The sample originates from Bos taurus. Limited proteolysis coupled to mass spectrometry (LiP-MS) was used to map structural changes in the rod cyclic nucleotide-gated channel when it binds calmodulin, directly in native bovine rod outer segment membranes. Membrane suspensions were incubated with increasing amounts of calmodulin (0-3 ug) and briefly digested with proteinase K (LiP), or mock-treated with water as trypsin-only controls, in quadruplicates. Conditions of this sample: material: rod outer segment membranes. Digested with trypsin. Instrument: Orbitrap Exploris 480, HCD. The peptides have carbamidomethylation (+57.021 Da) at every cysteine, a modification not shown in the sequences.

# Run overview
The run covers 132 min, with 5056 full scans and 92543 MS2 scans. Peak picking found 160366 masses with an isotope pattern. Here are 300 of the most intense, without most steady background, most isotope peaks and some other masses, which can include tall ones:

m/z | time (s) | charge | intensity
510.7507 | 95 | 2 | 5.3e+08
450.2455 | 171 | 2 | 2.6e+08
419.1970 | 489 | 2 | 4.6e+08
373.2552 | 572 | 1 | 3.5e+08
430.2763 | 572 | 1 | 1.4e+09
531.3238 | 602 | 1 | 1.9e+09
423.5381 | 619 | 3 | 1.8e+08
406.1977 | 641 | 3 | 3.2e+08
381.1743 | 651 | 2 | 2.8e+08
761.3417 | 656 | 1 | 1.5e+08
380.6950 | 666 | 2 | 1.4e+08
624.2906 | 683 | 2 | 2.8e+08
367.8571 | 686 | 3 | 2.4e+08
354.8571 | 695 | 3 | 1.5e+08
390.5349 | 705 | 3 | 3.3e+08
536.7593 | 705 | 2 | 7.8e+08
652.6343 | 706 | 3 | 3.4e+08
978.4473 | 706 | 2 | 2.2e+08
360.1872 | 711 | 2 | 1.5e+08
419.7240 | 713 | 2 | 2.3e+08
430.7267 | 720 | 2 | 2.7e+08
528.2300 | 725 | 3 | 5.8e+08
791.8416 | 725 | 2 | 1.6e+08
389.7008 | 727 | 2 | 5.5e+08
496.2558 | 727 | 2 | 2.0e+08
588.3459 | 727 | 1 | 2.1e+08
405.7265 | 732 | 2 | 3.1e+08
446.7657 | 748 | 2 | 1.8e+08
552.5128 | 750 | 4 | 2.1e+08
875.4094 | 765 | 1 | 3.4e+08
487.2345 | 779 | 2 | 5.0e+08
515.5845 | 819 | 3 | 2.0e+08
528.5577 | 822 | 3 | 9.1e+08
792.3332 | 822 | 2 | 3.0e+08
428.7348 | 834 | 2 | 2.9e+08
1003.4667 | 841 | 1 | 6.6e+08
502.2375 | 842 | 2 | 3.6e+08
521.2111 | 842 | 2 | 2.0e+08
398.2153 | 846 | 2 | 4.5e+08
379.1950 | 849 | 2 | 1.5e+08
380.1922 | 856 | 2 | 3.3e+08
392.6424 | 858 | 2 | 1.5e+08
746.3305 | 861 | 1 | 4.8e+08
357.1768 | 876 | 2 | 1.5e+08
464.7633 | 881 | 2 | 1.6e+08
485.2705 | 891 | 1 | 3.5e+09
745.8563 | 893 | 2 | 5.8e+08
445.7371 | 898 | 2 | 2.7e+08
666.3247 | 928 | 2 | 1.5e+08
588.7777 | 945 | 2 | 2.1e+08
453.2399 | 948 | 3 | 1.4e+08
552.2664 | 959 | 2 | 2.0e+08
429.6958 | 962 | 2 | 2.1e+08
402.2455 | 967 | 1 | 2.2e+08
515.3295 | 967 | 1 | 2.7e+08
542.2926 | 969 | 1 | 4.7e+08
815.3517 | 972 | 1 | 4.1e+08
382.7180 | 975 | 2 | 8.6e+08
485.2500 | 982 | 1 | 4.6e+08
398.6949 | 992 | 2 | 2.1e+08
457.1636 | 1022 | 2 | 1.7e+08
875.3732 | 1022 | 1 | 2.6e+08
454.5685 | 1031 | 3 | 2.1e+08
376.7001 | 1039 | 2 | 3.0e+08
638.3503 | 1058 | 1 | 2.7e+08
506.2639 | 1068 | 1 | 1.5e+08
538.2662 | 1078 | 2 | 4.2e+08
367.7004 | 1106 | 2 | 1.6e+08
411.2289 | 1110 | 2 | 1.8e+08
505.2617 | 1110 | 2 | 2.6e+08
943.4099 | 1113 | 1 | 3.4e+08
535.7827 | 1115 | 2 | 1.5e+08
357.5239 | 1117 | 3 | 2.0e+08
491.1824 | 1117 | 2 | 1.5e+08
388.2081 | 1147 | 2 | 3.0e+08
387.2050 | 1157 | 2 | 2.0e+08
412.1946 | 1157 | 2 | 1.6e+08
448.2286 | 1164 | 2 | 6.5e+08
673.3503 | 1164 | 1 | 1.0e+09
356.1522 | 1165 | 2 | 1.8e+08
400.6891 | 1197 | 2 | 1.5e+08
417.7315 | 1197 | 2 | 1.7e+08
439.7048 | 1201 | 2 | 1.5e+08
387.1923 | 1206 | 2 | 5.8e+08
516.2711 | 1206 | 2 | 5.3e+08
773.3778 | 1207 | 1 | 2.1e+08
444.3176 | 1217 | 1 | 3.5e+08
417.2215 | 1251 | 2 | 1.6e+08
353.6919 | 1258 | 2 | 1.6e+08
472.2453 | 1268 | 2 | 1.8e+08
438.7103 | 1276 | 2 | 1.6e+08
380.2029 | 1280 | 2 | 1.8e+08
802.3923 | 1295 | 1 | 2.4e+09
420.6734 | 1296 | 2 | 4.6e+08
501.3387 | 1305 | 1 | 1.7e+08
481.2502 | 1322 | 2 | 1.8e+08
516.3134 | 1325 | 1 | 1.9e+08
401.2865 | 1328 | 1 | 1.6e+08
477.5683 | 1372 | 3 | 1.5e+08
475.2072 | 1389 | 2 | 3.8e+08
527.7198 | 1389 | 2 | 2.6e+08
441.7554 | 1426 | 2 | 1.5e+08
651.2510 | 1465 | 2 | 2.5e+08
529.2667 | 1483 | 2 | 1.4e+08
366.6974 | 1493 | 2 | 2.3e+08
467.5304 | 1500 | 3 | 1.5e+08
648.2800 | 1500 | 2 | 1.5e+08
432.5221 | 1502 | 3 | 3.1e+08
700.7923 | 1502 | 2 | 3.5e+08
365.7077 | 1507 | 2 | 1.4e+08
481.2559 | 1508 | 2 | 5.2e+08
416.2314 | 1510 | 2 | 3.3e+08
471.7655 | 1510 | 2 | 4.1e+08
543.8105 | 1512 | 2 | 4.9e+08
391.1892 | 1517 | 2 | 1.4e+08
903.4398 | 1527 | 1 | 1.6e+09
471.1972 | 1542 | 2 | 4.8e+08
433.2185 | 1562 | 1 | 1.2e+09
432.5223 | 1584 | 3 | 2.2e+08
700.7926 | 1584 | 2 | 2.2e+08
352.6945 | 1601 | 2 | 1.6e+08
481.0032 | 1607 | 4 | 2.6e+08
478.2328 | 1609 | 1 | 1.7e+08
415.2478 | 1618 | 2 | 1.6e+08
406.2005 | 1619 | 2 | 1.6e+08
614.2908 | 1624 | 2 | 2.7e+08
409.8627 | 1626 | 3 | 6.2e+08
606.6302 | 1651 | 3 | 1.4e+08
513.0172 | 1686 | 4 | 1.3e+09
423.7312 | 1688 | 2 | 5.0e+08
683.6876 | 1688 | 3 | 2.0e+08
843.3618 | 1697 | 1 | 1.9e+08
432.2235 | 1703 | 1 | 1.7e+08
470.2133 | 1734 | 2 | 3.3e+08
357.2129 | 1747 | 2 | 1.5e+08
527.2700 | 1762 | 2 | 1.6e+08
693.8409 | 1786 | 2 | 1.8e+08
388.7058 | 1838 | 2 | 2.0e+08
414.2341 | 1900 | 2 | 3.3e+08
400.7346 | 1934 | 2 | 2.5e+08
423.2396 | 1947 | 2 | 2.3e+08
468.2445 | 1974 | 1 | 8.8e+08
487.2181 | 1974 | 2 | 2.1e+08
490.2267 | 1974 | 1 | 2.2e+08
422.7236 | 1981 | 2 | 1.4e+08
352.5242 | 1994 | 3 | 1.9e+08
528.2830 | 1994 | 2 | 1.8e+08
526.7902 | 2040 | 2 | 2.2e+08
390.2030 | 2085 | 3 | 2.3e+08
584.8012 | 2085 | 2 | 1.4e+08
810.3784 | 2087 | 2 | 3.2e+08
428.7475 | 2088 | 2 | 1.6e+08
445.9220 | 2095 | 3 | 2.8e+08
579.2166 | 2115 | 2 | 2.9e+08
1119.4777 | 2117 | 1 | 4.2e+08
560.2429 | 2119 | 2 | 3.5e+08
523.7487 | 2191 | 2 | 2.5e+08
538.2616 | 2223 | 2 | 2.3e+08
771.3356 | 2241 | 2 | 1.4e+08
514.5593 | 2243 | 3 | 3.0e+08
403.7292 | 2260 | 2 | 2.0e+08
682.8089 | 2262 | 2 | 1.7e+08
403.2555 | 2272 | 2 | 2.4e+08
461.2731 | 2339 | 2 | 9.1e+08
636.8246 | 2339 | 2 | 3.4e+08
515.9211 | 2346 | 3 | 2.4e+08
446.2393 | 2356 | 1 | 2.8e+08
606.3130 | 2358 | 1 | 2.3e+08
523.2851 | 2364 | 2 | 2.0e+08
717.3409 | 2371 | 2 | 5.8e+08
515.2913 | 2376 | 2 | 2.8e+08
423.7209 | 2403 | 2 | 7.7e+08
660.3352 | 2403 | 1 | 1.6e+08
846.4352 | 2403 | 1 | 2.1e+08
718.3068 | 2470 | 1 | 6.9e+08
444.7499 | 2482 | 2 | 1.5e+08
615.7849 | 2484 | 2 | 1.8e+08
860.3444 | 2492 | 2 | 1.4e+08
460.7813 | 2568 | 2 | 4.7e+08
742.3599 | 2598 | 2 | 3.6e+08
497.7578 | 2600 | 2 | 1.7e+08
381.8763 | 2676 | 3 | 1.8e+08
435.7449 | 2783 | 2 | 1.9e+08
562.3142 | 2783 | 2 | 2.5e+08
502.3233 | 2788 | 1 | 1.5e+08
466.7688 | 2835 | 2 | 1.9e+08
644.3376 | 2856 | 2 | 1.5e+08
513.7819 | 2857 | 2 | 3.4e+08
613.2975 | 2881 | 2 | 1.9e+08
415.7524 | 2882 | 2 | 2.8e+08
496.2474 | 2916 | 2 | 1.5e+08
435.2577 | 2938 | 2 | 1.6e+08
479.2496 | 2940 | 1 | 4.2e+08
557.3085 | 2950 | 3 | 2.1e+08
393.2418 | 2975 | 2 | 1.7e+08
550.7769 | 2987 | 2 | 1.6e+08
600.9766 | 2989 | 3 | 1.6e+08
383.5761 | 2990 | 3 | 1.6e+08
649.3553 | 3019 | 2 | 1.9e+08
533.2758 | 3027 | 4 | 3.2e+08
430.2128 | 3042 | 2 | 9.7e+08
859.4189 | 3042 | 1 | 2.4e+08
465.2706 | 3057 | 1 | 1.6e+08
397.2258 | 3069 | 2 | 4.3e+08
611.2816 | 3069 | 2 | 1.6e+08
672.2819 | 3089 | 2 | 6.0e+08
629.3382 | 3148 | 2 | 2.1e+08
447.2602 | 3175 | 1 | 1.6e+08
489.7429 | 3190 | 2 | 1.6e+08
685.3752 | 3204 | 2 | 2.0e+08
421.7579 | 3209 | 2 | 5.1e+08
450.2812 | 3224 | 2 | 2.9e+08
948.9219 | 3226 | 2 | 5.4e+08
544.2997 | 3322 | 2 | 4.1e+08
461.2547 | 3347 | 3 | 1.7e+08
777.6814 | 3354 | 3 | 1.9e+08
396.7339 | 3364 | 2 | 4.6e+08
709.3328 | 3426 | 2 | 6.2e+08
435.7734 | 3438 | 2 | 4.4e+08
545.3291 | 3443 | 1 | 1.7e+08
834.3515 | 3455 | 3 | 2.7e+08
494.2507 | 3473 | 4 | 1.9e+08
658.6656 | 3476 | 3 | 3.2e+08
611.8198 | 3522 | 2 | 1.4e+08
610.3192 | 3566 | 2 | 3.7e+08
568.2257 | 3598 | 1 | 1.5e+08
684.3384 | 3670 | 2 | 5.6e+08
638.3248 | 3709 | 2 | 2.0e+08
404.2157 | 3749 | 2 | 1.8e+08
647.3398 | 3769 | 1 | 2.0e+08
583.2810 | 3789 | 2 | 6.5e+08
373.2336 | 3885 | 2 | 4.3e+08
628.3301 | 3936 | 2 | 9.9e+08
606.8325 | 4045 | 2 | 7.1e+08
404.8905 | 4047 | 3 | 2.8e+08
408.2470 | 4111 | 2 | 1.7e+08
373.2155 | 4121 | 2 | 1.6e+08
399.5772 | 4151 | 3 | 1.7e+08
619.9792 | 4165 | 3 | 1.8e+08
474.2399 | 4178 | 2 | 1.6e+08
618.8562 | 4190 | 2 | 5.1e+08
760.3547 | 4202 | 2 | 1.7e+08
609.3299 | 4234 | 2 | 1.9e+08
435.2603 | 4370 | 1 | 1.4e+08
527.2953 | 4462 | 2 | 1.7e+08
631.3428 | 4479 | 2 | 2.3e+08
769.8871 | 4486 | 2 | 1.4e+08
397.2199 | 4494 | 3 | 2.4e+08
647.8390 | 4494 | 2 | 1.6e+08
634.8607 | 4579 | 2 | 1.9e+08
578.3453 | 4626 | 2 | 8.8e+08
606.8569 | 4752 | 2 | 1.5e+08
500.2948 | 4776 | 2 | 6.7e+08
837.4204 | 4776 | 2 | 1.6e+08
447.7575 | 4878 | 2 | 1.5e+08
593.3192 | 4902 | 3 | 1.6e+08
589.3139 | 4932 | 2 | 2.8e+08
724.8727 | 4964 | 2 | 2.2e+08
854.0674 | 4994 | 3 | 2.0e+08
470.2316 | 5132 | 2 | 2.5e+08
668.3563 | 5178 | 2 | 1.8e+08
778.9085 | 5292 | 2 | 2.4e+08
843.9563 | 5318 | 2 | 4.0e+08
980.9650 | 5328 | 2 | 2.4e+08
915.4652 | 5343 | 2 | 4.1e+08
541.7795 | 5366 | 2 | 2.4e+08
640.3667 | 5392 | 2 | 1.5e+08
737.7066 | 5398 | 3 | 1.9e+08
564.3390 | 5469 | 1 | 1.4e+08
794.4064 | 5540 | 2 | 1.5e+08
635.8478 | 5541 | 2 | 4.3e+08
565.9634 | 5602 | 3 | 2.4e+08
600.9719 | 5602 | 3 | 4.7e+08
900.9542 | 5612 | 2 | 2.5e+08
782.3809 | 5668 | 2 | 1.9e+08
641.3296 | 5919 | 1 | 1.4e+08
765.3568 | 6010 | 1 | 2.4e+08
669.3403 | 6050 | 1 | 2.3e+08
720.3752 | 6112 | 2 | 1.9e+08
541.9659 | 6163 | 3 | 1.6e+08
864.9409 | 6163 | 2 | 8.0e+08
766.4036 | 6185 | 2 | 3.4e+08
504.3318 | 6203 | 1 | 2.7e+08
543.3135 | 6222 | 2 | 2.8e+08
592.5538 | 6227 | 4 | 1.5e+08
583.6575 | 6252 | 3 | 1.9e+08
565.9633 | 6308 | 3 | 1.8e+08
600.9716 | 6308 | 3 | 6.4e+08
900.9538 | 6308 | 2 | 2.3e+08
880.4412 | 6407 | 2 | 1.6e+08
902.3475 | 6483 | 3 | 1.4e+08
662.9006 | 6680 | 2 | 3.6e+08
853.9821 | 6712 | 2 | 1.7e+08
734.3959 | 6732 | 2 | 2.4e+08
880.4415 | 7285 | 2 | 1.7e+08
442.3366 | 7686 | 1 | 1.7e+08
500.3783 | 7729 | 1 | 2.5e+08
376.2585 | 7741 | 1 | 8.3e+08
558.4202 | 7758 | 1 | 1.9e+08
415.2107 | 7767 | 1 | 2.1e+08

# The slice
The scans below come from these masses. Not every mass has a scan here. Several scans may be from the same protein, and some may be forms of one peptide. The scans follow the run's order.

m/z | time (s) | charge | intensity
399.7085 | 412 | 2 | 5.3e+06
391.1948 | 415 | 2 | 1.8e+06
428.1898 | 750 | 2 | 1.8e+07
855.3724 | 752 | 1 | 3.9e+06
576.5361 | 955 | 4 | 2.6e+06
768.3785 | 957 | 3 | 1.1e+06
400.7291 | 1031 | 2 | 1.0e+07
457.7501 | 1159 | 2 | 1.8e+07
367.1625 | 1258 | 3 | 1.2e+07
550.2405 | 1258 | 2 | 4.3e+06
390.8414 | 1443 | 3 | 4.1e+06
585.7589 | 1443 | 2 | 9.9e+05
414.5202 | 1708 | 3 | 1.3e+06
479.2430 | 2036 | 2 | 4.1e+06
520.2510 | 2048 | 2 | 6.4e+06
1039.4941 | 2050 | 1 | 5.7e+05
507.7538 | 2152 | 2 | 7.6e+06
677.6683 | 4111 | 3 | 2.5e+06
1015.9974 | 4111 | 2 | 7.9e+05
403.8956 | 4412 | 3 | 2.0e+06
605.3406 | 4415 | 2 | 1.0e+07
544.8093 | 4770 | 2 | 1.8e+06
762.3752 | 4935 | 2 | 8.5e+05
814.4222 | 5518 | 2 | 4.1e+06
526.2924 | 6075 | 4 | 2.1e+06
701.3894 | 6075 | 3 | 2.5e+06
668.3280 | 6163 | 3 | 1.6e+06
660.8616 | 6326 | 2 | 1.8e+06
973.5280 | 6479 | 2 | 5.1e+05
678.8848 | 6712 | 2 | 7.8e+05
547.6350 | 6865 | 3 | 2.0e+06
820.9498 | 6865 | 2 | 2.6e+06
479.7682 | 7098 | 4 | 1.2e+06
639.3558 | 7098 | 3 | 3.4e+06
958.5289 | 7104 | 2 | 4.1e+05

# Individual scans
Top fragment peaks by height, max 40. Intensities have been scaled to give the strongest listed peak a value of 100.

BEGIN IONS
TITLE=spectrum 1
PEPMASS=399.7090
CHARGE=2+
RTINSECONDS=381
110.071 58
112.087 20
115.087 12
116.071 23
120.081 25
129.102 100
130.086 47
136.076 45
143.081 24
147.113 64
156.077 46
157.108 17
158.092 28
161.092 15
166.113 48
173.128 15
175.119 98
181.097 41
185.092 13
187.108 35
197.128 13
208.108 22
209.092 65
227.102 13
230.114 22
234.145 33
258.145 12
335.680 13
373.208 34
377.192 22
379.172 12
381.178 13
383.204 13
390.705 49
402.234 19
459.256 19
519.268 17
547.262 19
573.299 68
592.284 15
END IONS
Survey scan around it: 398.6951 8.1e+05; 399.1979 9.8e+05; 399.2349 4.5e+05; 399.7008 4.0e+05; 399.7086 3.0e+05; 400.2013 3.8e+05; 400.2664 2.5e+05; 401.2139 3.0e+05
Peak labels: y1 (147.113); y2 (234.145); y4 (402.234); y5 (459.256); y7 (573.299); y8++ (335.680); y1-H2O (129.102); y1-NH3 (130.086); b2-H2O (208.108); b2-NH3 (209.092); b5-H2O (379.172); b7-H2O (547.262); parent-H2O++ (390.705)
Candidate sequences:
1. QPGGGPASK (99%)

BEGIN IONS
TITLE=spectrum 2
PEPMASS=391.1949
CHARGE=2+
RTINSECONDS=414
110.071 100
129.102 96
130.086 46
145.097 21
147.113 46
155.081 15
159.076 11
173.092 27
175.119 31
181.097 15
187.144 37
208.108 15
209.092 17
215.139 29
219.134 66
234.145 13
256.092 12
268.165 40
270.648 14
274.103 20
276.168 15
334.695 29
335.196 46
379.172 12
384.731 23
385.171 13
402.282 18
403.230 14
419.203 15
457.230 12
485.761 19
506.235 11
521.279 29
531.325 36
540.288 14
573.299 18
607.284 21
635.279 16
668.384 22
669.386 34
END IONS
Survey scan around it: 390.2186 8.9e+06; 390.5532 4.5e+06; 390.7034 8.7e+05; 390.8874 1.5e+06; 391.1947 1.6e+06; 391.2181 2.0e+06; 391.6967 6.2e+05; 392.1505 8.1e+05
Compared with scan 1, the neutral mass is about 17.03 Da lighter. The peaks in common include that scan's y1, y2 and y7.
Peak labels: y1 (147.113); y2 (234.145); y7 (573.299); b2 (209.092); b8 (635.279); y1-H2O (129.102); y1-NH3 (130.086); a2 (181.097); a8 (607.284)
Candidate sequences:
1. [Gln->pyro-Glu]-QPGGGPASK (90%)

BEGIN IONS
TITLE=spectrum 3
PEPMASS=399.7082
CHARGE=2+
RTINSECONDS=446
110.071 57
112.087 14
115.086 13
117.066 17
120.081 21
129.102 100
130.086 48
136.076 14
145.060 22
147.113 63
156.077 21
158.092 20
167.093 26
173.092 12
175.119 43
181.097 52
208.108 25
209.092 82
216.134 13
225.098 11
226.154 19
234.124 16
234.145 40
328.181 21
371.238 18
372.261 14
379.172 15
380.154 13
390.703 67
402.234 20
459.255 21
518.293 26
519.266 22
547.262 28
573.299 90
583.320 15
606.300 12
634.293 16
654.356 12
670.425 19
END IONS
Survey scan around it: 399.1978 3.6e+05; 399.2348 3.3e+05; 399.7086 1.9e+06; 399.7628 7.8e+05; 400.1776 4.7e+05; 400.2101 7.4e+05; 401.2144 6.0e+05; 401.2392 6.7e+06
The same precursor as scan 1. Shared peaks include scan 1's y1, y2, y4, y5 and y7.
Peak labels: y1 (147.113); y2 (234.145); y4 (402.234); y5 (459.255); y7 (573.299); y1-H2O (129.102); y1-NH3 (130.086); y2-H2O (216.134); b2-H2O (208.108); b2-NH3 (209.092); b5-H2O (379.172); b5-NH3 (380.154); b7-H2O (547.262); b8-H2O (634.293); parent-H2O++ (390.703)
Candidate sequences:
1. QPGGGPASK (99%)

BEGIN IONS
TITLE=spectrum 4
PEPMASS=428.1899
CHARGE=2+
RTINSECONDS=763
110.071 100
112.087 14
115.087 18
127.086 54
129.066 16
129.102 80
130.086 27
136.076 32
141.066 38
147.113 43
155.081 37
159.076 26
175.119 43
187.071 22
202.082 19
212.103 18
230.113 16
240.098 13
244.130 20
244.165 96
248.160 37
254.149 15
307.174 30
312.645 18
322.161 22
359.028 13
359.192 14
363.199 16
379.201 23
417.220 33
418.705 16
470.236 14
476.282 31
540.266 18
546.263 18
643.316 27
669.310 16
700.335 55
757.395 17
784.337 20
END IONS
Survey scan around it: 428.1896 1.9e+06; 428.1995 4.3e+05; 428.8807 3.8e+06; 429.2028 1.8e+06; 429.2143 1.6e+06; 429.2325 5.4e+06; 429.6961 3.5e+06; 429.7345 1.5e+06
Peak labels: y1 (147.113); y2 (248.160); y4 (540.266); y5 (669.310); y6 (784.337); b2 (187.071); y1-H2O (129.102); y1-NH3 (130.086); y3-H2O (359.192); a2 (159.076); Y immonium (136.076)
Candidate sequences:
1. ADEYETK (99%)

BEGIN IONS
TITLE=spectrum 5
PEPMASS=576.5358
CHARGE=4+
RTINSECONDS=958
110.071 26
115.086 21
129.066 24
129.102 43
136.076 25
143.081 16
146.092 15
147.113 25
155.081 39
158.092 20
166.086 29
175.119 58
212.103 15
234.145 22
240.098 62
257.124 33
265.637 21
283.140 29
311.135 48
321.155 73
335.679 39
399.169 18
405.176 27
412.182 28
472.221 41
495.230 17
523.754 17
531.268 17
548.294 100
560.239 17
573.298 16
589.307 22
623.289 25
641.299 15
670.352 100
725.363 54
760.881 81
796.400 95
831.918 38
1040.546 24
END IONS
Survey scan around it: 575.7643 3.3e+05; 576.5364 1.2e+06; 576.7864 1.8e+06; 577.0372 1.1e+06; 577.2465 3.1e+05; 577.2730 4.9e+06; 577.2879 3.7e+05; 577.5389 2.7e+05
Relative to scan 1, the neutral mass is about 1504.71 Da heavier. Recurring here: that scan's y1, y2, y7 and y8++.
Peak labels: y1 (147.113); y2 (234.145); y7 (573.298); y8 (670.352); y8++ (335.679); y12 (1040.546); y13++ (589.307); y16++ (725.363); y17++ (760.881); y18++ (796.400); y18+++ (531.268); y19++ (831.918); b2 (257.124); b6 (641.299); y1-H2O (129.102); b2-NH3 (240.098); b3-NH3 (311.135); b5-H2O (495.230); b6-H2O (623.289); internal AA-CO (115.086); internal AG (129.066); internal AA (143.081); internal PG (155.081); internal PGG (212.103); internal QPG (283.140); H immonium (110.071)
Candidate sequences:
1. QQAANQAAAGSQHGGKQPGGGPASK (90%)

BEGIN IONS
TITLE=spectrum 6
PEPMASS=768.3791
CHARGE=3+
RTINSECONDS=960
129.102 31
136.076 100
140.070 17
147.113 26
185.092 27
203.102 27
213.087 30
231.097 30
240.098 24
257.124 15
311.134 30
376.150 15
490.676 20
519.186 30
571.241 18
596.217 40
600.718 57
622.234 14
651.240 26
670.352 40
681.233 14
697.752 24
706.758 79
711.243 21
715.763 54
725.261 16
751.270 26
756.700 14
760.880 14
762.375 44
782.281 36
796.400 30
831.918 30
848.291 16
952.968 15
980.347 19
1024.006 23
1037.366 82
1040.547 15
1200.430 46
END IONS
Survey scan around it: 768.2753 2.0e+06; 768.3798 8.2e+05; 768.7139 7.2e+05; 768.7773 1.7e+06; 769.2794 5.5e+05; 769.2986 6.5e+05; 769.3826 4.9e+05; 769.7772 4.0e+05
The same neutral mass as scan 5, in a different charge state and at about the same time. Shared peaks include that scan's b2, y1, y8, y12, y17++, y18++ and y19++.
Peak labels: y1 (147.113); y8 (670.352); y12 (1040.547); y17++ (760.880); y18++ (796.400); y19++ (831.918); y21++ (952.968); y23++ (1024.006); b2 (257.124); y1-H2O (129.102); b2-NH3 (240.098); b3-NH3 (311.134); parent-H2O+++ (762.375)
Candidate sequences:
1. QQAANQAAAGSQHGGKQPGGGPASK (90%)

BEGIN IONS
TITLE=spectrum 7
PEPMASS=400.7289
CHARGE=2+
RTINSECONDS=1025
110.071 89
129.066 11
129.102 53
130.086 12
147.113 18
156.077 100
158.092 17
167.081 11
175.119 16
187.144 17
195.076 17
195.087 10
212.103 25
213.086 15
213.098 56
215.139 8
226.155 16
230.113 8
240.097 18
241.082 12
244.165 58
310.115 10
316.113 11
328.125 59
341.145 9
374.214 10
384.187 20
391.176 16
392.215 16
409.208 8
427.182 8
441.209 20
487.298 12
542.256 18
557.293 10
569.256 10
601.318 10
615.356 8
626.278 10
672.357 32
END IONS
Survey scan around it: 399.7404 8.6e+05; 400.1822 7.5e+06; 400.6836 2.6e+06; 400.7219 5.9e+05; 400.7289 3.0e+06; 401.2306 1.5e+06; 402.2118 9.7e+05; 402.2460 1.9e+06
Peak labels: y1 (147.113); y2 (244.165); y5 (601.318); y6 (672.357); b5 (557.293); y1-H2O (129.102); y1-NH3 (130.086); y2-H2O (226.155); b4-NH3 (427.182); parent-NH3++ (392.215)
Candidate sequences:
1. KADELPK (95%)

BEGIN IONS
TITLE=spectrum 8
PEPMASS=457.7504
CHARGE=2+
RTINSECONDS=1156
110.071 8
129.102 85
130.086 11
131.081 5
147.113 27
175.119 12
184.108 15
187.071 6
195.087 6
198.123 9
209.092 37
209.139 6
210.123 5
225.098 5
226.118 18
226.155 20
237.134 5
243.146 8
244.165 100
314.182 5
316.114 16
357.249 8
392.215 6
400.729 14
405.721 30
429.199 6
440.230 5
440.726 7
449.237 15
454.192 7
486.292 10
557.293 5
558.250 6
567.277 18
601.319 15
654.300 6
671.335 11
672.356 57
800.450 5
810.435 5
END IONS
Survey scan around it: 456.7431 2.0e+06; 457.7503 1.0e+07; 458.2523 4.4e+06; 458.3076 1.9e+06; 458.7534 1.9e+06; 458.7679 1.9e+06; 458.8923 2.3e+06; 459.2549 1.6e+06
Relative to scan 7, the neutral mass is about 114.04 Da heavier. Recurring here: scan 7's y1, y2, y5 and y6. Shifted by that mass: scan 7's b5 to 671.335 (b6 here).
Peak labels: y1 (147.113); y2 (244.165); y3 (357.249); y4 (486.292); y5 (601.319); y6 (672.356); y7 (800.450); y7++ (400.729); b2 (243.146); b3 (314.182); b5 (558.250); b6 (671.335); y1-H2O (129.102); y1-NH3 (130.086); y2-H2O (226.155); y7-NH3++ (392.215); b2-NH3 (226.118); parent-NH3++ (449.237); internal AD (187.071); internal ADE (316.114); internal ADEL (429.199)
Candidate sequences:
1. NKADELPK (99%)

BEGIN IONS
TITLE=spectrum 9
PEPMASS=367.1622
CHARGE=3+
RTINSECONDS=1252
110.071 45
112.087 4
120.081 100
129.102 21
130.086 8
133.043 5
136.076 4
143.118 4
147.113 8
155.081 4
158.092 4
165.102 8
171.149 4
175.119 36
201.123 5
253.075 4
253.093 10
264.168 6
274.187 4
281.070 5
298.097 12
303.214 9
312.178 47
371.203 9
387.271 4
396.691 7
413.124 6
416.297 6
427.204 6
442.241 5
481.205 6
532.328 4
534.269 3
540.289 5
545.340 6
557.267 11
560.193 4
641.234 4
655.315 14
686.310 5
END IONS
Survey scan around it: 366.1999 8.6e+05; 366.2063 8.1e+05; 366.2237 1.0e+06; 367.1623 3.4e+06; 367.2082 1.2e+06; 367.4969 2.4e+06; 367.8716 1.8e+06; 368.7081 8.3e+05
Peak labels: y1 (175.119); y2 (312.178); y3 (427.204); y4 (540.289); y5 (655.315); y6++ (396.691); b4 (560.193); y1-NH3 (158.092); internal HD (253.093); internal CH (298.097); internal CHD (413.124); internal HDID (481.205); H immonium (110.071); R-NH3 immonium (112.087); F immonium (120.081); C(cam) immonium (133.043)
Candidate sequences:
1. FCHDIDHR (99%)

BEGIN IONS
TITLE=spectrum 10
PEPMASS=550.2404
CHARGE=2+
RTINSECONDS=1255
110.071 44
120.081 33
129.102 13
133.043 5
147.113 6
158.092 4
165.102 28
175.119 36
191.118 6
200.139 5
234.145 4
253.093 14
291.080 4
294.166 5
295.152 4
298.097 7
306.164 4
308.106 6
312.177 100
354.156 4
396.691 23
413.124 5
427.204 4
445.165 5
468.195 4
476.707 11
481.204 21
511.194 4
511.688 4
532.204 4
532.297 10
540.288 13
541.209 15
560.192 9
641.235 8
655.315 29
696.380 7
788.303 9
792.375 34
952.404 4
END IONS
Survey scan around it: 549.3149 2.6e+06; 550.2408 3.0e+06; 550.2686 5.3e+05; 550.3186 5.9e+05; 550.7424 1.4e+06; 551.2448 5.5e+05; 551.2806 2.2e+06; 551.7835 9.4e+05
Same neutral mass as scan 9, in a different charge state and at about the same time. Recurring here: scan 9's b4, y1, y2, y3, y4, y5 and y6++.
Peak labels: y1 (175.119); y2 (312.177); y3 (427.204); y4 (540.288); y5 (655.315); y6 (792.375); y6++ (396.691); y7 (952.404); y7++ (476.707); b2 (308.106); b3 (445.165); b4 (560.192); b6 (788.303); y1-NH3 (158.092); y2-H2O (294.166); y2-NH3 (295.152); y7-NH3++ (468.195); internal HD (253.093); internal CH (298.097); internal CHD (413.124); internal HDID (481.204); H immonium (110.071); F immonium (120.081); C(cam) immonium (133.043)
Candidate sequences:
1. FCHDIDHR (99%)

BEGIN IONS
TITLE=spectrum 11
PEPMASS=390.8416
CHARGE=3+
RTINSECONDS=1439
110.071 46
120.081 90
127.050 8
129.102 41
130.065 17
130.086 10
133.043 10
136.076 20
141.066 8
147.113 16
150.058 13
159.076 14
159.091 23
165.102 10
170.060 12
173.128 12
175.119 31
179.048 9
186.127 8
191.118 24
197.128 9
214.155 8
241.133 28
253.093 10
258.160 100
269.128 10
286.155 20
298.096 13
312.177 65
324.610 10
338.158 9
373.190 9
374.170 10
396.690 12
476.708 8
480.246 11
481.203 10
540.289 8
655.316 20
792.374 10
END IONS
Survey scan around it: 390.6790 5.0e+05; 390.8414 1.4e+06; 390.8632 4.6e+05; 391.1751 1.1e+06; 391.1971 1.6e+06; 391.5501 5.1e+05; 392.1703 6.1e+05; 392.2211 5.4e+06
Relative to scan 10, the neutral mass is about 71.04 Da heavier. Shared peaks include scan 10's y1, y2, y4, y5, y6, y6++ and y7++.
Peak labels: y1 (175.119); y2 (312.177); y4 (540.289); y5 (655.316); y6 (792.374); y6++ (396.690); y7++ (476.708); a2 (191.118); internal HDID (481.203); H immonium (110.071); F immonium (120.081); C(cam) immonium (133.043)
Candidate sequences:
1. AFCHDIDHR (99%)

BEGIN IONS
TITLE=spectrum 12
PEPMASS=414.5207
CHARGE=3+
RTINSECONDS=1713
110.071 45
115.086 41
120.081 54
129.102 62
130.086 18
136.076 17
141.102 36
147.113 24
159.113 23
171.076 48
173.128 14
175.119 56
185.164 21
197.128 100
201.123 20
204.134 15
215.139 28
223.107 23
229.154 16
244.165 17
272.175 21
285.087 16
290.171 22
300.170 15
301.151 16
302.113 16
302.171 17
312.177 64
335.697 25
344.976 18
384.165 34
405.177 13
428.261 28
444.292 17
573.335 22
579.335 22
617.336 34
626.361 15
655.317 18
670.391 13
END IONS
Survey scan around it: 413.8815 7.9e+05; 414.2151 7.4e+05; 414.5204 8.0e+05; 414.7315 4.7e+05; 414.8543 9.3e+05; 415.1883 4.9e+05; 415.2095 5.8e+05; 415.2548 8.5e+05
Peak labels: y1 (175.119); y2 (312.177); y5 (655.317); a2 (115.086); H immonium (110.071); F immonium (120.081)
Candidate sequences:
1. AAFCHDIDHR (35%)

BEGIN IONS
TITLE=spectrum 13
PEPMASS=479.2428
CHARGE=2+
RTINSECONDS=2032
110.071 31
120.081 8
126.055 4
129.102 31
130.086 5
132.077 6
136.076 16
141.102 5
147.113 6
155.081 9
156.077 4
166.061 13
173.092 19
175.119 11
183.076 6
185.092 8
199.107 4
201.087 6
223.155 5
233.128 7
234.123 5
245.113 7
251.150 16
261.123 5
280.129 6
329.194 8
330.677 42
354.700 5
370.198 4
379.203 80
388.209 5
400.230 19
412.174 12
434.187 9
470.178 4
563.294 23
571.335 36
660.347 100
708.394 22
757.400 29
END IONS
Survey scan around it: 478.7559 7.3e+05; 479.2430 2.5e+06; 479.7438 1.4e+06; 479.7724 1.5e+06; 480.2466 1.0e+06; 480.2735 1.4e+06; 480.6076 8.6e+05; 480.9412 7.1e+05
Peak labels: y1 (175.119); y3 (329.194); y4 (400.230); y5 (563.294); y6 (660.347); y6++ (330.677); y7 (757.400); y7++ (379.203); b2 (201.087); b2-H2O (183.076); b3-H2O (280.129); a2 (173.092); internal GP (155.081); internal PY-CO (233.128); internal PY (261.123); Y immonium (136.076)
Candidate sequences:
1. EAPPYAGPR (99%)

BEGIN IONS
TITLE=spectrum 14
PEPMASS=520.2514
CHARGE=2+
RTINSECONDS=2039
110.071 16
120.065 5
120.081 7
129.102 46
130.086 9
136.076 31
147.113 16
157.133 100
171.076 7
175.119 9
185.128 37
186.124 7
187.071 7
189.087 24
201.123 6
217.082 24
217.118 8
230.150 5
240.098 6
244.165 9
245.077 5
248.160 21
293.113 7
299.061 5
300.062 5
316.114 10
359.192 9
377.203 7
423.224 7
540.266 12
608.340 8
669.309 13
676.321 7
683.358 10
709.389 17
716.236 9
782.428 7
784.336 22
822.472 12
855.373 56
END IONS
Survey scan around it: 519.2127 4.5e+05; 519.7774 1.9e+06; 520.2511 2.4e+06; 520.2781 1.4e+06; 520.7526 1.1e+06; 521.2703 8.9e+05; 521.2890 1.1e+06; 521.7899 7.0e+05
Against scan 4, this peptide measures about 184.12 Da heavier. The peaks in common include that scan's y1, y2, y4, y5 and y6.
Peak labels: y1 (147.113); y2 (248.160); y3 (377.203); y4 (540.266); y5 (669.309); y6 (784.336); y7 (855.373); b2 (185.128); y1-H2O (129.102); y1-NH3 (130.086); y2-H2O (230.150); y3-H2O (359.192); a2 (157.133); internal AD (187.071); internal DE (245.077); internal EY (293.113); internal ADE (316.114); Y immonium (136.076)
Candidate sequences:
1. ALADEYETK (99%)
Probably mixed in: SELTGKFEK (2+), giving b2 (217.082); y3 (423.224); y5 (608.340); y6 (709.389); y7 (822.472)

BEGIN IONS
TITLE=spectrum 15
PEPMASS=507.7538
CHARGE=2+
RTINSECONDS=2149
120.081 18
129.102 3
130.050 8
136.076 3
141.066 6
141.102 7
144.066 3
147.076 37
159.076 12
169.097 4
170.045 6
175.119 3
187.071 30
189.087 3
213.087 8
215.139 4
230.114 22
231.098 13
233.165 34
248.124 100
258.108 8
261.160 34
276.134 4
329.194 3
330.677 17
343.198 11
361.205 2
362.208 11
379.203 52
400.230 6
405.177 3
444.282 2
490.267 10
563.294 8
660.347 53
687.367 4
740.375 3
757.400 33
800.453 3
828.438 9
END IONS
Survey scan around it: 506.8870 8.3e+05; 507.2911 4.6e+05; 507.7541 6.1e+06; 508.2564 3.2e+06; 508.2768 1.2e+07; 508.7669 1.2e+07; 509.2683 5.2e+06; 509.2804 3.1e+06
Against scan 13, this peptide measures about 57.02 Da heavier. Recurring here: that scan's y1, y3, y4, y5, y6, y6++, y7 and y7++. Moved by the same mass: that scan's b2 to 258.108 (b3 here).
Peak labels: y1 (175.119); y3 (329.194); y4 (400.230); y5 (563.294); y6 (660.347); y6++ (330.677); y7 (757.400); y7++ (379.203); y8 (828.438); b2 (187.071); b3 (258.108); y7-NH3 (740.375); a2 (159.076); a3 (230.114); internal AP-CO (141.102); internal AP (169.097); Y immonium (136.076)
Candidate sequences:
1. GEAPPYAGPR (99%)

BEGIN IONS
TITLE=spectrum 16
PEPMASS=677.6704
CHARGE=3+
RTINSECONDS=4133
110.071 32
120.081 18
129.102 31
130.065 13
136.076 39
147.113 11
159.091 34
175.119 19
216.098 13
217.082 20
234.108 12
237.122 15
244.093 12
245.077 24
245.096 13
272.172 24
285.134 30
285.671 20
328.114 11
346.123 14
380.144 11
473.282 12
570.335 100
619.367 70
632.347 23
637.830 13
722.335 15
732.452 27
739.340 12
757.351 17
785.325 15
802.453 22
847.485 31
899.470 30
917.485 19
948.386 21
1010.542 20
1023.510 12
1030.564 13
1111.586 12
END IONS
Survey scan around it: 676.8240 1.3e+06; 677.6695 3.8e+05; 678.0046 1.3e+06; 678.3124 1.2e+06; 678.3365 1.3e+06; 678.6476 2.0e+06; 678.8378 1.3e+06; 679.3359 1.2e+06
Peak labels: y1 (147.113); y5 (632.347); y7 (802.453); y8 (917.485); y9 (1030.564); y11++ (637.830); b2 (285.134); b6 (757.351); y1-H2O (129.102); y8-H2O (899.470); b6-H2O (739.340); H immonium (110.071); F immonium (120.081)
Candidate sequences:
1. FHEEITPM[Oxidation]LDGITNNRK (90%)

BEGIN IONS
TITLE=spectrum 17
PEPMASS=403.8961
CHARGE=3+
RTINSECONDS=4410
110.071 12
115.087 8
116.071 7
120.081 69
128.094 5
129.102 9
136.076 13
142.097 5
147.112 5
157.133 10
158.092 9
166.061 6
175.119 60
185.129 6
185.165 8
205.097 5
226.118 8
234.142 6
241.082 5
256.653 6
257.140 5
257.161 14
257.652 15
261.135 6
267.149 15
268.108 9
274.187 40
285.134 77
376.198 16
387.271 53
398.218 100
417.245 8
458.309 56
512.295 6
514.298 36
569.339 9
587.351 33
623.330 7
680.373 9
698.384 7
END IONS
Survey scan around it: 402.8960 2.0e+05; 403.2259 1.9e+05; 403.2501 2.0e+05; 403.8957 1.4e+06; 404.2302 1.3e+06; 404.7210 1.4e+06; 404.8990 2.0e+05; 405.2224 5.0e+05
Peak labels: y1 (175.119); y2 (274.187); y3 (387.271); y4 (458.309); y5 (587.351); b2 (285.134); b3 (398.218); b5 (623.330); y1-NH3 (158.092); y2-NH3 (257.161); y5-H2O (569.339); y6-NH3 (698.384); a2 (257.140); internal AL-CO (157.133); internal AL (185.129); internal PQ (226.118); H immonium (110.071); F immonium (120.081)
Candidate sequences:
1. FHIPQEALVR (99%)

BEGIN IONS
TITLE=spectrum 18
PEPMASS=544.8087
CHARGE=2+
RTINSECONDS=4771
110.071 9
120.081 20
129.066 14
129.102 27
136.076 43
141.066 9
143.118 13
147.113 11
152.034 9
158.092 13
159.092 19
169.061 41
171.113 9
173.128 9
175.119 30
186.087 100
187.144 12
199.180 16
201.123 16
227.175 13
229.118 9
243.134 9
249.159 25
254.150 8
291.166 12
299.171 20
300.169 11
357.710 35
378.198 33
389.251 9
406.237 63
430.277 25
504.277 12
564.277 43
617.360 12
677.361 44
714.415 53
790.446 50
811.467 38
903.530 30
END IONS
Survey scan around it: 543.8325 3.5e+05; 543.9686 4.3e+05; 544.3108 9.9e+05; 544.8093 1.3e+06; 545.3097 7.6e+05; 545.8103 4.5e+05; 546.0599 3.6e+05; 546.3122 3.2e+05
Peak labels: y1 (147.113); y3 (291.166); y4 (378.198); y5 (564.277); y6 (677.361); y7 (790.446); y8 (903.530); b2 (186.087); b3 (299.171); y1-H2O (129.102); b2-NH3 (169.061); a2 (158.092); internal IL-CO (199.180); internal IL (227.175); internal LW (300.169); W immonium (159.092)
Candidate sequences:
1. GQILLWSGSK (99%)

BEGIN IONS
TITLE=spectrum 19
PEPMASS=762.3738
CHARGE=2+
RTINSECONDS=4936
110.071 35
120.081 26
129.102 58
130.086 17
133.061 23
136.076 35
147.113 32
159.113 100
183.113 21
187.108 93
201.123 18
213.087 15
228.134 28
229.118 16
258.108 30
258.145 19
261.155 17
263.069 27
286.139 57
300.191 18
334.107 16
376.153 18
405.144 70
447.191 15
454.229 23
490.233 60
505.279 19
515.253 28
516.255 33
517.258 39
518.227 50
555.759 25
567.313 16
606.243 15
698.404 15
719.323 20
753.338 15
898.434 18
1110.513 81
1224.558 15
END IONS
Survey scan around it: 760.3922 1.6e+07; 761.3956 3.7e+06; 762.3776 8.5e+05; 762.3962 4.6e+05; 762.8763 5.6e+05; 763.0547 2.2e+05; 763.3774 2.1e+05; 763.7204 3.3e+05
Peak labels: y1 (147.113); y2 (261.155); y4 (505.279); y7 (898.434); y9 (1110.513); y9++ (555.759); y10 (1224.558); b2 (187.108); b3 (300.191); y1-H2O (129.102); y1-NH3 (130.086); a2 (159.113); internal PDTYE (606.243); internal PDTYEL (719.323); Y immonium (136.076)
Candidate sequences:
1. SVLNPDTYELMNK (99%)

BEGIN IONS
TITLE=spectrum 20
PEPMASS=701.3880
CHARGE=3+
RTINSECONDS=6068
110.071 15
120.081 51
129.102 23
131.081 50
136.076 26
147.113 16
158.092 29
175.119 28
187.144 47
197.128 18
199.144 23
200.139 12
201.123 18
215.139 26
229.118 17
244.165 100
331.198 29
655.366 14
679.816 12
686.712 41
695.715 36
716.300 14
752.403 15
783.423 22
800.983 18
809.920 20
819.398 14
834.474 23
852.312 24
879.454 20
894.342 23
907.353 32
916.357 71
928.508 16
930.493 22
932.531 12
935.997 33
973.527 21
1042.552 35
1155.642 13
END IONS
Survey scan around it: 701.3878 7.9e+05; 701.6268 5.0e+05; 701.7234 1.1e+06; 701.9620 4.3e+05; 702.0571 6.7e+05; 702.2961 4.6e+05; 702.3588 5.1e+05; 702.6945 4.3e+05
Peak labels: y1 (175.119); y12++ (752.403); y13++ (809.920); b2 (215.139); b8 (928.508); b9 (1042.552); b10 (1155.642); y1-NH3 (158.092); y5-NH3 (655.366); y6-NH3 (783.423); y7-NH3 (930.493); y14-NH3++ (879.454); y15-NH3++ (935.997); b2-H2O (197.128); a2 (187.144); parent-NH3+++ (695.715); internal SL (201.123); F immonium (120.081)
Candidate sequences:
1. TLLRDESLNIFQNLNRR (90%)

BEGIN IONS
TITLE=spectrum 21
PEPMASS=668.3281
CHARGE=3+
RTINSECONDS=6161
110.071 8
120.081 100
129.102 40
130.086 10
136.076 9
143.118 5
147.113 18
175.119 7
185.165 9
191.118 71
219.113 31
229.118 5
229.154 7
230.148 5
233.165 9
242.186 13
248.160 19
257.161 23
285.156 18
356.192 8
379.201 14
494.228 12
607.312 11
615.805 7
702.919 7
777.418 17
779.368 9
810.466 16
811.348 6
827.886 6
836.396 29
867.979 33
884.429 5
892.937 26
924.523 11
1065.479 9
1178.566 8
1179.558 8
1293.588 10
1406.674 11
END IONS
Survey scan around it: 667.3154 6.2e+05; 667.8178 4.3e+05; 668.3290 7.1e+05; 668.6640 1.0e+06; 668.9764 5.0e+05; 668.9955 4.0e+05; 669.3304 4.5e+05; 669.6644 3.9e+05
Peak labels: y1 (147.113); y2 (248.160); y3 (379.201); y4 (494.228); y5 (607.312); y7 (777.418); y13++ (779.368); y14++ (836.396); y15++ (892.937); b2 (219.113); y1-H2O (129.102); y1-NH3 (130.086); y2-H2O (230.148); y14-NH3++ (827.886); y15-NH3++ (884.429); a2 (191.118); internal LD (229.118); F immonium (120.081); Y immonium (136.076)
Candidate sequences:
1. AFLNCDRYSVGLLDMTK (99%)

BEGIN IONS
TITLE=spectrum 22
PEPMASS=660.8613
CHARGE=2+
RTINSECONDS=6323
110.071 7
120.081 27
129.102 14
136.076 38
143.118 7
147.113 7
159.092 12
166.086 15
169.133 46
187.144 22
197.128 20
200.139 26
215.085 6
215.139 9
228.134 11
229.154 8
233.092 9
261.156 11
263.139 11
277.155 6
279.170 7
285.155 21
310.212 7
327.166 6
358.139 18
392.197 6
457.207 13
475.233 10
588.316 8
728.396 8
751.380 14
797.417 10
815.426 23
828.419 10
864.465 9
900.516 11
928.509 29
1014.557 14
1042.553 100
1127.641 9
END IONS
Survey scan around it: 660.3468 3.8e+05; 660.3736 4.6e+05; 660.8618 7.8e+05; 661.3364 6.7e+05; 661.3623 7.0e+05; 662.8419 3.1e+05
Compared with scan 20, the neutral mass is about 781.43 Da lighter. The peaks in common include that scan's b2, b8 and b9.
Peak labels: y1 (166.086); y2 (279.170); b2 (215.139); b6 (728.396); b7 (815.426); b8 (928.509); b9 (1042.553); b2-H2O (197.128); b3-H2O (310.212); b7-H2O (797.417); a2 (187.144); a8 (900.516); a9 (1014.557); internal LN-CO (200.139); internal LN (228.134); F immonium (120.081)
Candidate sequences:
1. TLLRDESLNIF (99%)

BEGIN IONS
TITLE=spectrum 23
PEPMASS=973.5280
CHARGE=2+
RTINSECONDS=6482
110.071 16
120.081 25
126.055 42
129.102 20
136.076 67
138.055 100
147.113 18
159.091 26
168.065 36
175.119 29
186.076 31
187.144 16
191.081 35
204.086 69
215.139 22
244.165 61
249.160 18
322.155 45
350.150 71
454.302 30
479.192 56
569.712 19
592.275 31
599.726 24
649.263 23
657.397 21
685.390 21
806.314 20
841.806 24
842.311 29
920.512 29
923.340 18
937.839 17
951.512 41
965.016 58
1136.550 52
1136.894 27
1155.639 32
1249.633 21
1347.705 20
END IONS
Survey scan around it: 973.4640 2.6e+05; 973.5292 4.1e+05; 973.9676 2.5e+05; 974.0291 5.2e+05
Relative to scan 20, this peptide measures about 156.10 Da lighter. The peaks in common include that scan's b2, b10 and y1.
Peak labels: y1 (175.119); y11 (1347.705); b2 (215.139); b10 (1155.639); a2 (187.144); parent-NH3++ (965.016); F immonium (120.081)
Candidate sequences:
1. TLLRDESLNIFQNLNR (90%)

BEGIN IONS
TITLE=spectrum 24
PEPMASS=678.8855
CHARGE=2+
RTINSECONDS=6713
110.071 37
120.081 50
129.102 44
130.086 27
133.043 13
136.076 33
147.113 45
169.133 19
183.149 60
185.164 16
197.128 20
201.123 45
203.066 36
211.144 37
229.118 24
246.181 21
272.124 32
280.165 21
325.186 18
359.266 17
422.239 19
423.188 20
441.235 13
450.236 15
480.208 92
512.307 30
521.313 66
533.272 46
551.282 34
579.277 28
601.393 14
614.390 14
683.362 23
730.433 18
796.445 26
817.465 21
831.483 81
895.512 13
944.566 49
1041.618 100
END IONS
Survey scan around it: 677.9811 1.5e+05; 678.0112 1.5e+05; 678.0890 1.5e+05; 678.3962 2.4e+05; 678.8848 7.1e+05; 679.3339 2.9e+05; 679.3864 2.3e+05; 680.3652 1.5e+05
Peak labels: y1 (147.113); y2 (246.181); y3 (359.266); y5 (601.393); y6 (730.433); y7 (831.483); y8 (944.566); y9 (1041.618); y9++ (521.313); b2 (203.066); y1-H2O (129.102); y1-NH3 (130.086); y9-H2O++ (512.307); internal PLTE (441.235); internal PLTELE (683.362)
Candidate sequences:
1. SDLPLTELELVK (99%)

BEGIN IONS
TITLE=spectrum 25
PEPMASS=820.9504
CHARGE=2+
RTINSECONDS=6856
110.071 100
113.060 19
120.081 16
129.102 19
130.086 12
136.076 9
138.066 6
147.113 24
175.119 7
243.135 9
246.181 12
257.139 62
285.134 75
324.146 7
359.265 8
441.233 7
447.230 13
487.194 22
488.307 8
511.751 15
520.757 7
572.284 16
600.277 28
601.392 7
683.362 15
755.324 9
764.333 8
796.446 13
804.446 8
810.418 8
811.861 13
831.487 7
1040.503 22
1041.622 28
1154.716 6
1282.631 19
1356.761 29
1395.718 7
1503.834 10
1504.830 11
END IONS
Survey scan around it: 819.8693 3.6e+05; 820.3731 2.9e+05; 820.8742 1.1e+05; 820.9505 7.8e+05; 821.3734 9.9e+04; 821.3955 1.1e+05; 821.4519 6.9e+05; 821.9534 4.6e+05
Against scan 24, this peptide measures about 284.13 Da heavier. Shared peaks include scan 24's y1, y2, y3, y5, y7 and y9. Shifted by that mass: scan 24's b2 to 487.194 (b4 here).
Peak labels: y1 (147.113); y2 (246.181); y3 (359.265); y4 (488.307); y5 (601.392); y7 (831.487); y9 (1041.622); y12 (1356.761); y13 (1503.834); b2 (285.134); b4 (487.194); b5 (600.277); b7 (810.418); b9 (1040.503); b9++ (520.757); b11 (1282.631); b12 (1395.718); y1-H2O (129.102); y1-NH3 (130.086); b8-H2O++ (447.230); b9-H2O++ (511.751); a2 (257.139); a5 (572.284); internal EL (243.135); internal PLTE (441.233); internal PLTELE (683.362); H immonium (110.071); F immonium (120.081); y13 isotope (1504.830)
Candidate sequences:
1. HFSDLPLTELELVK (99%)

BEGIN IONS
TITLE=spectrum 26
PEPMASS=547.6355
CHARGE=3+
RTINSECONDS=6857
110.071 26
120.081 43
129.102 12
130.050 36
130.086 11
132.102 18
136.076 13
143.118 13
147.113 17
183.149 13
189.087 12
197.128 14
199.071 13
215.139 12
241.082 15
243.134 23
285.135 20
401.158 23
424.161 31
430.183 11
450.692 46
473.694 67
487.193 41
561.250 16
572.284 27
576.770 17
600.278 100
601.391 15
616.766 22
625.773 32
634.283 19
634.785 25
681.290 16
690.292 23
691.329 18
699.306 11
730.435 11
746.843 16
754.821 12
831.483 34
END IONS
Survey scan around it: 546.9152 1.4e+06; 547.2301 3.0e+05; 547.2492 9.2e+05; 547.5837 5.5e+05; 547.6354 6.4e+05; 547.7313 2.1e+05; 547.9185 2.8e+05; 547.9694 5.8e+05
Same neutral mass as scan 25, in a different charge state and at about the same time. Recurring here: scan 25's b2, b4, b5, y1, y5 and y7.
Peak labels: y1 (147.113); y5 (601.391); y6 (730.435); y7 (831.483); b2 (285.135); b4 (487.193); b5 (600.278); y1-H2O (129.102); y1-NH3 (130.086); a5 (572.284); H immonium (110.071); F immonium (120.081)
Candidate sequences:
1. HFSDLPLTELELVK (99%)

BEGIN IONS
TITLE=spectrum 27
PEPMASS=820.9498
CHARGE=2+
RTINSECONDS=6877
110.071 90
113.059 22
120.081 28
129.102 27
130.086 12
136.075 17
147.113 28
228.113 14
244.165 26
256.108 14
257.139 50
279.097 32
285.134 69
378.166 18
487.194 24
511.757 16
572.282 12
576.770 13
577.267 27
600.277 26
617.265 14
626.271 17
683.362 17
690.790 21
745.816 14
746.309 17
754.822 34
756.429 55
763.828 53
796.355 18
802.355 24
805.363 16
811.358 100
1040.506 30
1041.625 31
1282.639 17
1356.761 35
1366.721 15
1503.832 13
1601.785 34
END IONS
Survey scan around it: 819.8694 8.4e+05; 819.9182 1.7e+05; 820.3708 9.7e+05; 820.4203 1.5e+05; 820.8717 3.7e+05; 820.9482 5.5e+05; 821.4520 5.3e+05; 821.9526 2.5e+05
The same neutral mass as scan 26, at another charge and at about the same time. Recurring here: scan 26's b2, b4, b5 and y1.
Peak labels: y1 (147.113); y9 (1041.625); y12 (1356.761); y13 (1503.832); b2 (285.134); b4 (487.194); b5 (600.277); b9 (1040.506); b11 (1282.639); y1-H2O (129.102); y1-NH3 (130.086); a2 (257.139); a5 (572.282); internal PLTELE (683.362); H immonium (110.071); F immonium (120.081)
Candidate sequences:
1. HFSDLPLTELELVK (99%)

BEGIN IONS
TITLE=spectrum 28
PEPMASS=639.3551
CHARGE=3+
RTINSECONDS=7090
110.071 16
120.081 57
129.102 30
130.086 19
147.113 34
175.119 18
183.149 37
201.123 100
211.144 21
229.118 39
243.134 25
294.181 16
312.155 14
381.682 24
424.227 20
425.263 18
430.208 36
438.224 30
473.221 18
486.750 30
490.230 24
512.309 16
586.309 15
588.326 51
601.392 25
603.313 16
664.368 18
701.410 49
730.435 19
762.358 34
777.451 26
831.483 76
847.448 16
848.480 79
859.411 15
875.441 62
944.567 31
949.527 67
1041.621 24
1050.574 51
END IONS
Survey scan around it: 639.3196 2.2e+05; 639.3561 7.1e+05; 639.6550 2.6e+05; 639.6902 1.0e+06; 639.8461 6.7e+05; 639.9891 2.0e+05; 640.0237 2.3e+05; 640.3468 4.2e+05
Against scan 25, this peptide measures about 275.16 Da heavier. The peaks in common include scan 25's y1, y5, y7 and y9. Moved by the same mass: scan 25's b4 to 762.358 (b6 here), b5 to 875.441 (b7 here).
Peak labels: y1 (147.113); y5 (601.392); y6 (730.435); y7 (831.483); y8 (944.567); y9 (1041.621); b6 (762.358); b6++ (381.682); b7 (875.441); b7++ (438.224); b8++ (486.750); y1-H2O (129.102); y1-NH3 (130.086); y9-H2O++ (512.309); a7 (847.448); internal TELE (473.221); H immonium (110.071); F immonium (120.081)
Candidate sequences:
1. KFHFSDLPLTELELVK (90%)

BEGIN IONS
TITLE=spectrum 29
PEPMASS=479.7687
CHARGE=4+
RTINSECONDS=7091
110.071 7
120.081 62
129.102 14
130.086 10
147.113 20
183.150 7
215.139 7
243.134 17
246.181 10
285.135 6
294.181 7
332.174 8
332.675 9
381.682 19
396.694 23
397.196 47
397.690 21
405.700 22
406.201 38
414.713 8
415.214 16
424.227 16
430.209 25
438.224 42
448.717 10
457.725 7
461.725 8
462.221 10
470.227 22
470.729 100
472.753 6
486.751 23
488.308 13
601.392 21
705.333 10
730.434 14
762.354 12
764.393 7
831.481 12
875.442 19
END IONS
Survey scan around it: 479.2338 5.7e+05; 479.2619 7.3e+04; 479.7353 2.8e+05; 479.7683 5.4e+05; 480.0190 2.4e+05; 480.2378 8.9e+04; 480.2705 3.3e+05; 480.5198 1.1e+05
Same neutral mass as scan 28, in a different charge state and at about the same time. The peaks in common include that scan's b6++, b7, b7++, b8++, y1, y5, y6 and y7.
Peak labels: y1 (147.113); y2 (246.181); y4 (488.308); y5 (601.392); y6 (730.434); y7 (831.481); b6 (762.354); b6++ (381.682); b7 (875.442); b7++ (438.224); b8++ (486.751); y1-H2O (129.102); y1-NH3 (130.086); H immonium (110.071); F immonium (120.081)
Candidate sequences:
1. KFHFSDLPLTELELVK (99%)

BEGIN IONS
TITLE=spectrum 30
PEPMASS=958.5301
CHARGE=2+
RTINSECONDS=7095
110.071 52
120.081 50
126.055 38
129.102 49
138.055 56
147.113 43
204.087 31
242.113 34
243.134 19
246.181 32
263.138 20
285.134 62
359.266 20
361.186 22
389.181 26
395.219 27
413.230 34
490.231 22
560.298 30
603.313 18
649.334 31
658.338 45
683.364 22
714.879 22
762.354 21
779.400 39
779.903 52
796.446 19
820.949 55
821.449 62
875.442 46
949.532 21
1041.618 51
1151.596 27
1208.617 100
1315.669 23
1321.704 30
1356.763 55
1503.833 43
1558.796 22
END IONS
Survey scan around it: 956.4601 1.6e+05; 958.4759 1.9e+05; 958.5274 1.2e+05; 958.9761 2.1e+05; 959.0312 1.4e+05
The same neutral mass as scan 29, at another charge and at about the same time. Shared peaks include scan 29's b6, b7, y1 and y2.
Peak labels: y1 (147.113); y2 (246.181); y3 (359.266); y9 (1041.618); y12 (1356.763); y13 (1503.833); y14++ (820.949); b3 (413.230); b4 (560.298); b6 (762.354); b7 (875.442); b11 (1315.669); b11++ (658.338); b12++ (714.879); b13++ (779.400); y1-H2O (129.102); b3-H2O (395.219); b11-H2O++ (649.334); parent-H2O++ (949.532); internal EL (243.134); internal FH (285.134); internal PLTELE (683.364); H immonium (110.071); F immonium (120.081); b13++ isotope (779.903); y14++ isotope (821.449)
Candidate sequences:
1. KFHFSDLPLTELELVK (99%)

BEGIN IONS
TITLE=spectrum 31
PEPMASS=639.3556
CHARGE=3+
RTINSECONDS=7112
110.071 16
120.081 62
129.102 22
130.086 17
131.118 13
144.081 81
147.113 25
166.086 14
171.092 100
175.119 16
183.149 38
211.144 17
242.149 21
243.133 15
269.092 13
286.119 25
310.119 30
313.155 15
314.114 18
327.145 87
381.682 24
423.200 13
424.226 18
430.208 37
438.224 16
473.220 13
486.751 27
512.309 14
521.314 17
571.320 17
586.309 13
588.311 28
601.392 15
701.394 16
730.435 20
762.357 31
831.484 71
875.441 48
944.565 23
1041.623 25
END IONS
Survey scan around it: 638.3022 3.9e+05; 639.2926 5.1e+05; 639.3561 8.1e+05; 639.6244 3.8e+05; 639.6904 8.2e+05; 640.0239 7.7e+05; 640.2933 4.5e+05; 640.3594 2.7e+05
Same neutral mass as scan 30, in a different charge state and at about the same time. The peaks in common include scan 30's b6, b7, y1 and y9.
Peak labels: y1 (147.113); y5 (601.392); y6 (730.435); y7 (831.484); y8 (944.565); y9 (1041.623); y9++ (521.314); b6 (762.357); b6++ (381.682); b7 (875.441); b7++ (438.224); b8++ (486.751); y1-H2O (129.102); y1-NH3 (130.086); y9-H2O++ (512.309); H immonium (110.071); F immonium (120.081)
Candidate sequences:
1. KFHFSDLPLTELELVK (90%)

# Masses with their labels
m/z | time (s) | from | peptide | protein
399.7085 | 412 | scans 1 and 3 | QPGGGPASK | PDE6A
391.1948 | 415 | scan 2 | [Gln->pyro-Glu]-QPGGGPASK | PDE6A
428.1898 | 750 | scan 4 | ADEYETK | PDE6A
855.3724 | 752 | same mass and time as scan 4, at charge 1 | ADEYETK | PDE6A
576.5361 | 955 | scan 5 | QQAANQAAAGSQHGGKQPGGGPASK | PDE6A
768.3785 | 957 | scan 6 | QQAANQAAAGSQHGGKQPGGGPASK | PDE6A
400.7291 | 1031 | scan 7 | KADELPK | PDE6A
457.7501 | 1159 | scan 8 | NKADELPK | PDE6A
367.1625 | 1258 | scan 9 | FCHDIDHR | PDE6A (or a close relative)
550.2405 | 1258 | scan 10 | FCHDIDHR | PDE6A (or a close relative)
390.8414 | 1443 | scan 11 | AFCHDIDHR | PDE6A (or a close relative)
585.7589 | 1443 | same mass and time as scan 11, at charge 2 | AFCHDIDHR | PDE6A (or a close relative)
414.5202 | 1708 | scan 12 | AAFCHDIDHR (only a guess) | PDE6A (or a close relative), if the peptide is right
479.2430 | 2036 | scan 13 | EAPPYAGPR | PDE6A
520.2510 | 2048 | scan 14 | ALADEYETK | PDE6A
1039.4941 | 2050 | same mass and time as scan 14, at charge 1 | ALADEYETK | PDE6A
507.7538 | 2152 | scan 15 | GEAPPYAGPR | PDE6A
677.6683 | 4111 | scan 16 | FHEEITPM[Oxidation]LDGITNNRK | PDE6A
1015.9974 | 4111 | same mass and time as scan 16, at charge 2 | FHEEITPM[Oxidation]LDGITNNRK | PDE6A
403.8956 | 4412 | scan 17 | FHIPQEALVR | PDE6A
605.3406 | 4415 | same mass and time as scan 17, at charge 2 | FHIPQEALVR | PDE6A
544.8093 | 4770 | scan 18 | GQILLWSGSK | PDE6A
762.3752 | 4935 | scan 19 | SVLNPDTYELMNK | PDE6A
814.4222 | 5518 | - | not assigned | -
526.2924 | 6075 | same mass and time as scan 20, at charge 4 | TLLRDESLNIFQNLNRR | PDE6A
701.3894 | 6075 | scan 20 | TLLRDESLNIFQNLNRR | PDE6A
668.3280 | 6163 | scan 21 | AFLNCDRYSVGLLDMTK | PDE6A
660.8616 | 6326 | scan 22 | TLLRDESLNIF | PDE6A
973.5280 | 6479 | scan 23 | TLLRDESLNIFQNLNR | PDE6A
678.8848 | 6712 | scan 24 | SDLPLTELELVK | PDE6A
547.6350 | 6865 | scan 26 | HFSDLPLTELELVK | PDE6A
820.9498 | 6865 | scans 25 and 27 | HFSDLPLTELELVK | PDE6A
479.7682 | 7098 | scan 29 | KFHFSDLPLTELELVK | PDE6A
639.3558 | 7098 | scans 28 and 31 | KFHFSDLPLTELELVK | PDE6A
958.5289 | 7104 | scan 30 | KFHFSDLPLTELELVK | PDE6A

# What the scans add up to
- Scans 1, 2, 3, 4, 5, 6, 7, 8, 9, 10, 11, 13, 14, 15, 16, 17, 18, 19, 20, 21, 22, 23, 24, 25, 26, 27, 28, 29, 30 and 31: 21 peptides of Rod cGMP-specific 3',5'-cyclic phosphodiesterase subunit alpha (PDE6A, P11541). These scans cover residues 238-247, 268-284, 297-306, 430-442, 505-520, 535-544, 596-604, 637-653, 764-771, 791-807, 811-819 and 830-854 of its 859 residues. 2 of the peptides could also come from a close relative. Scan 12 may belong here too.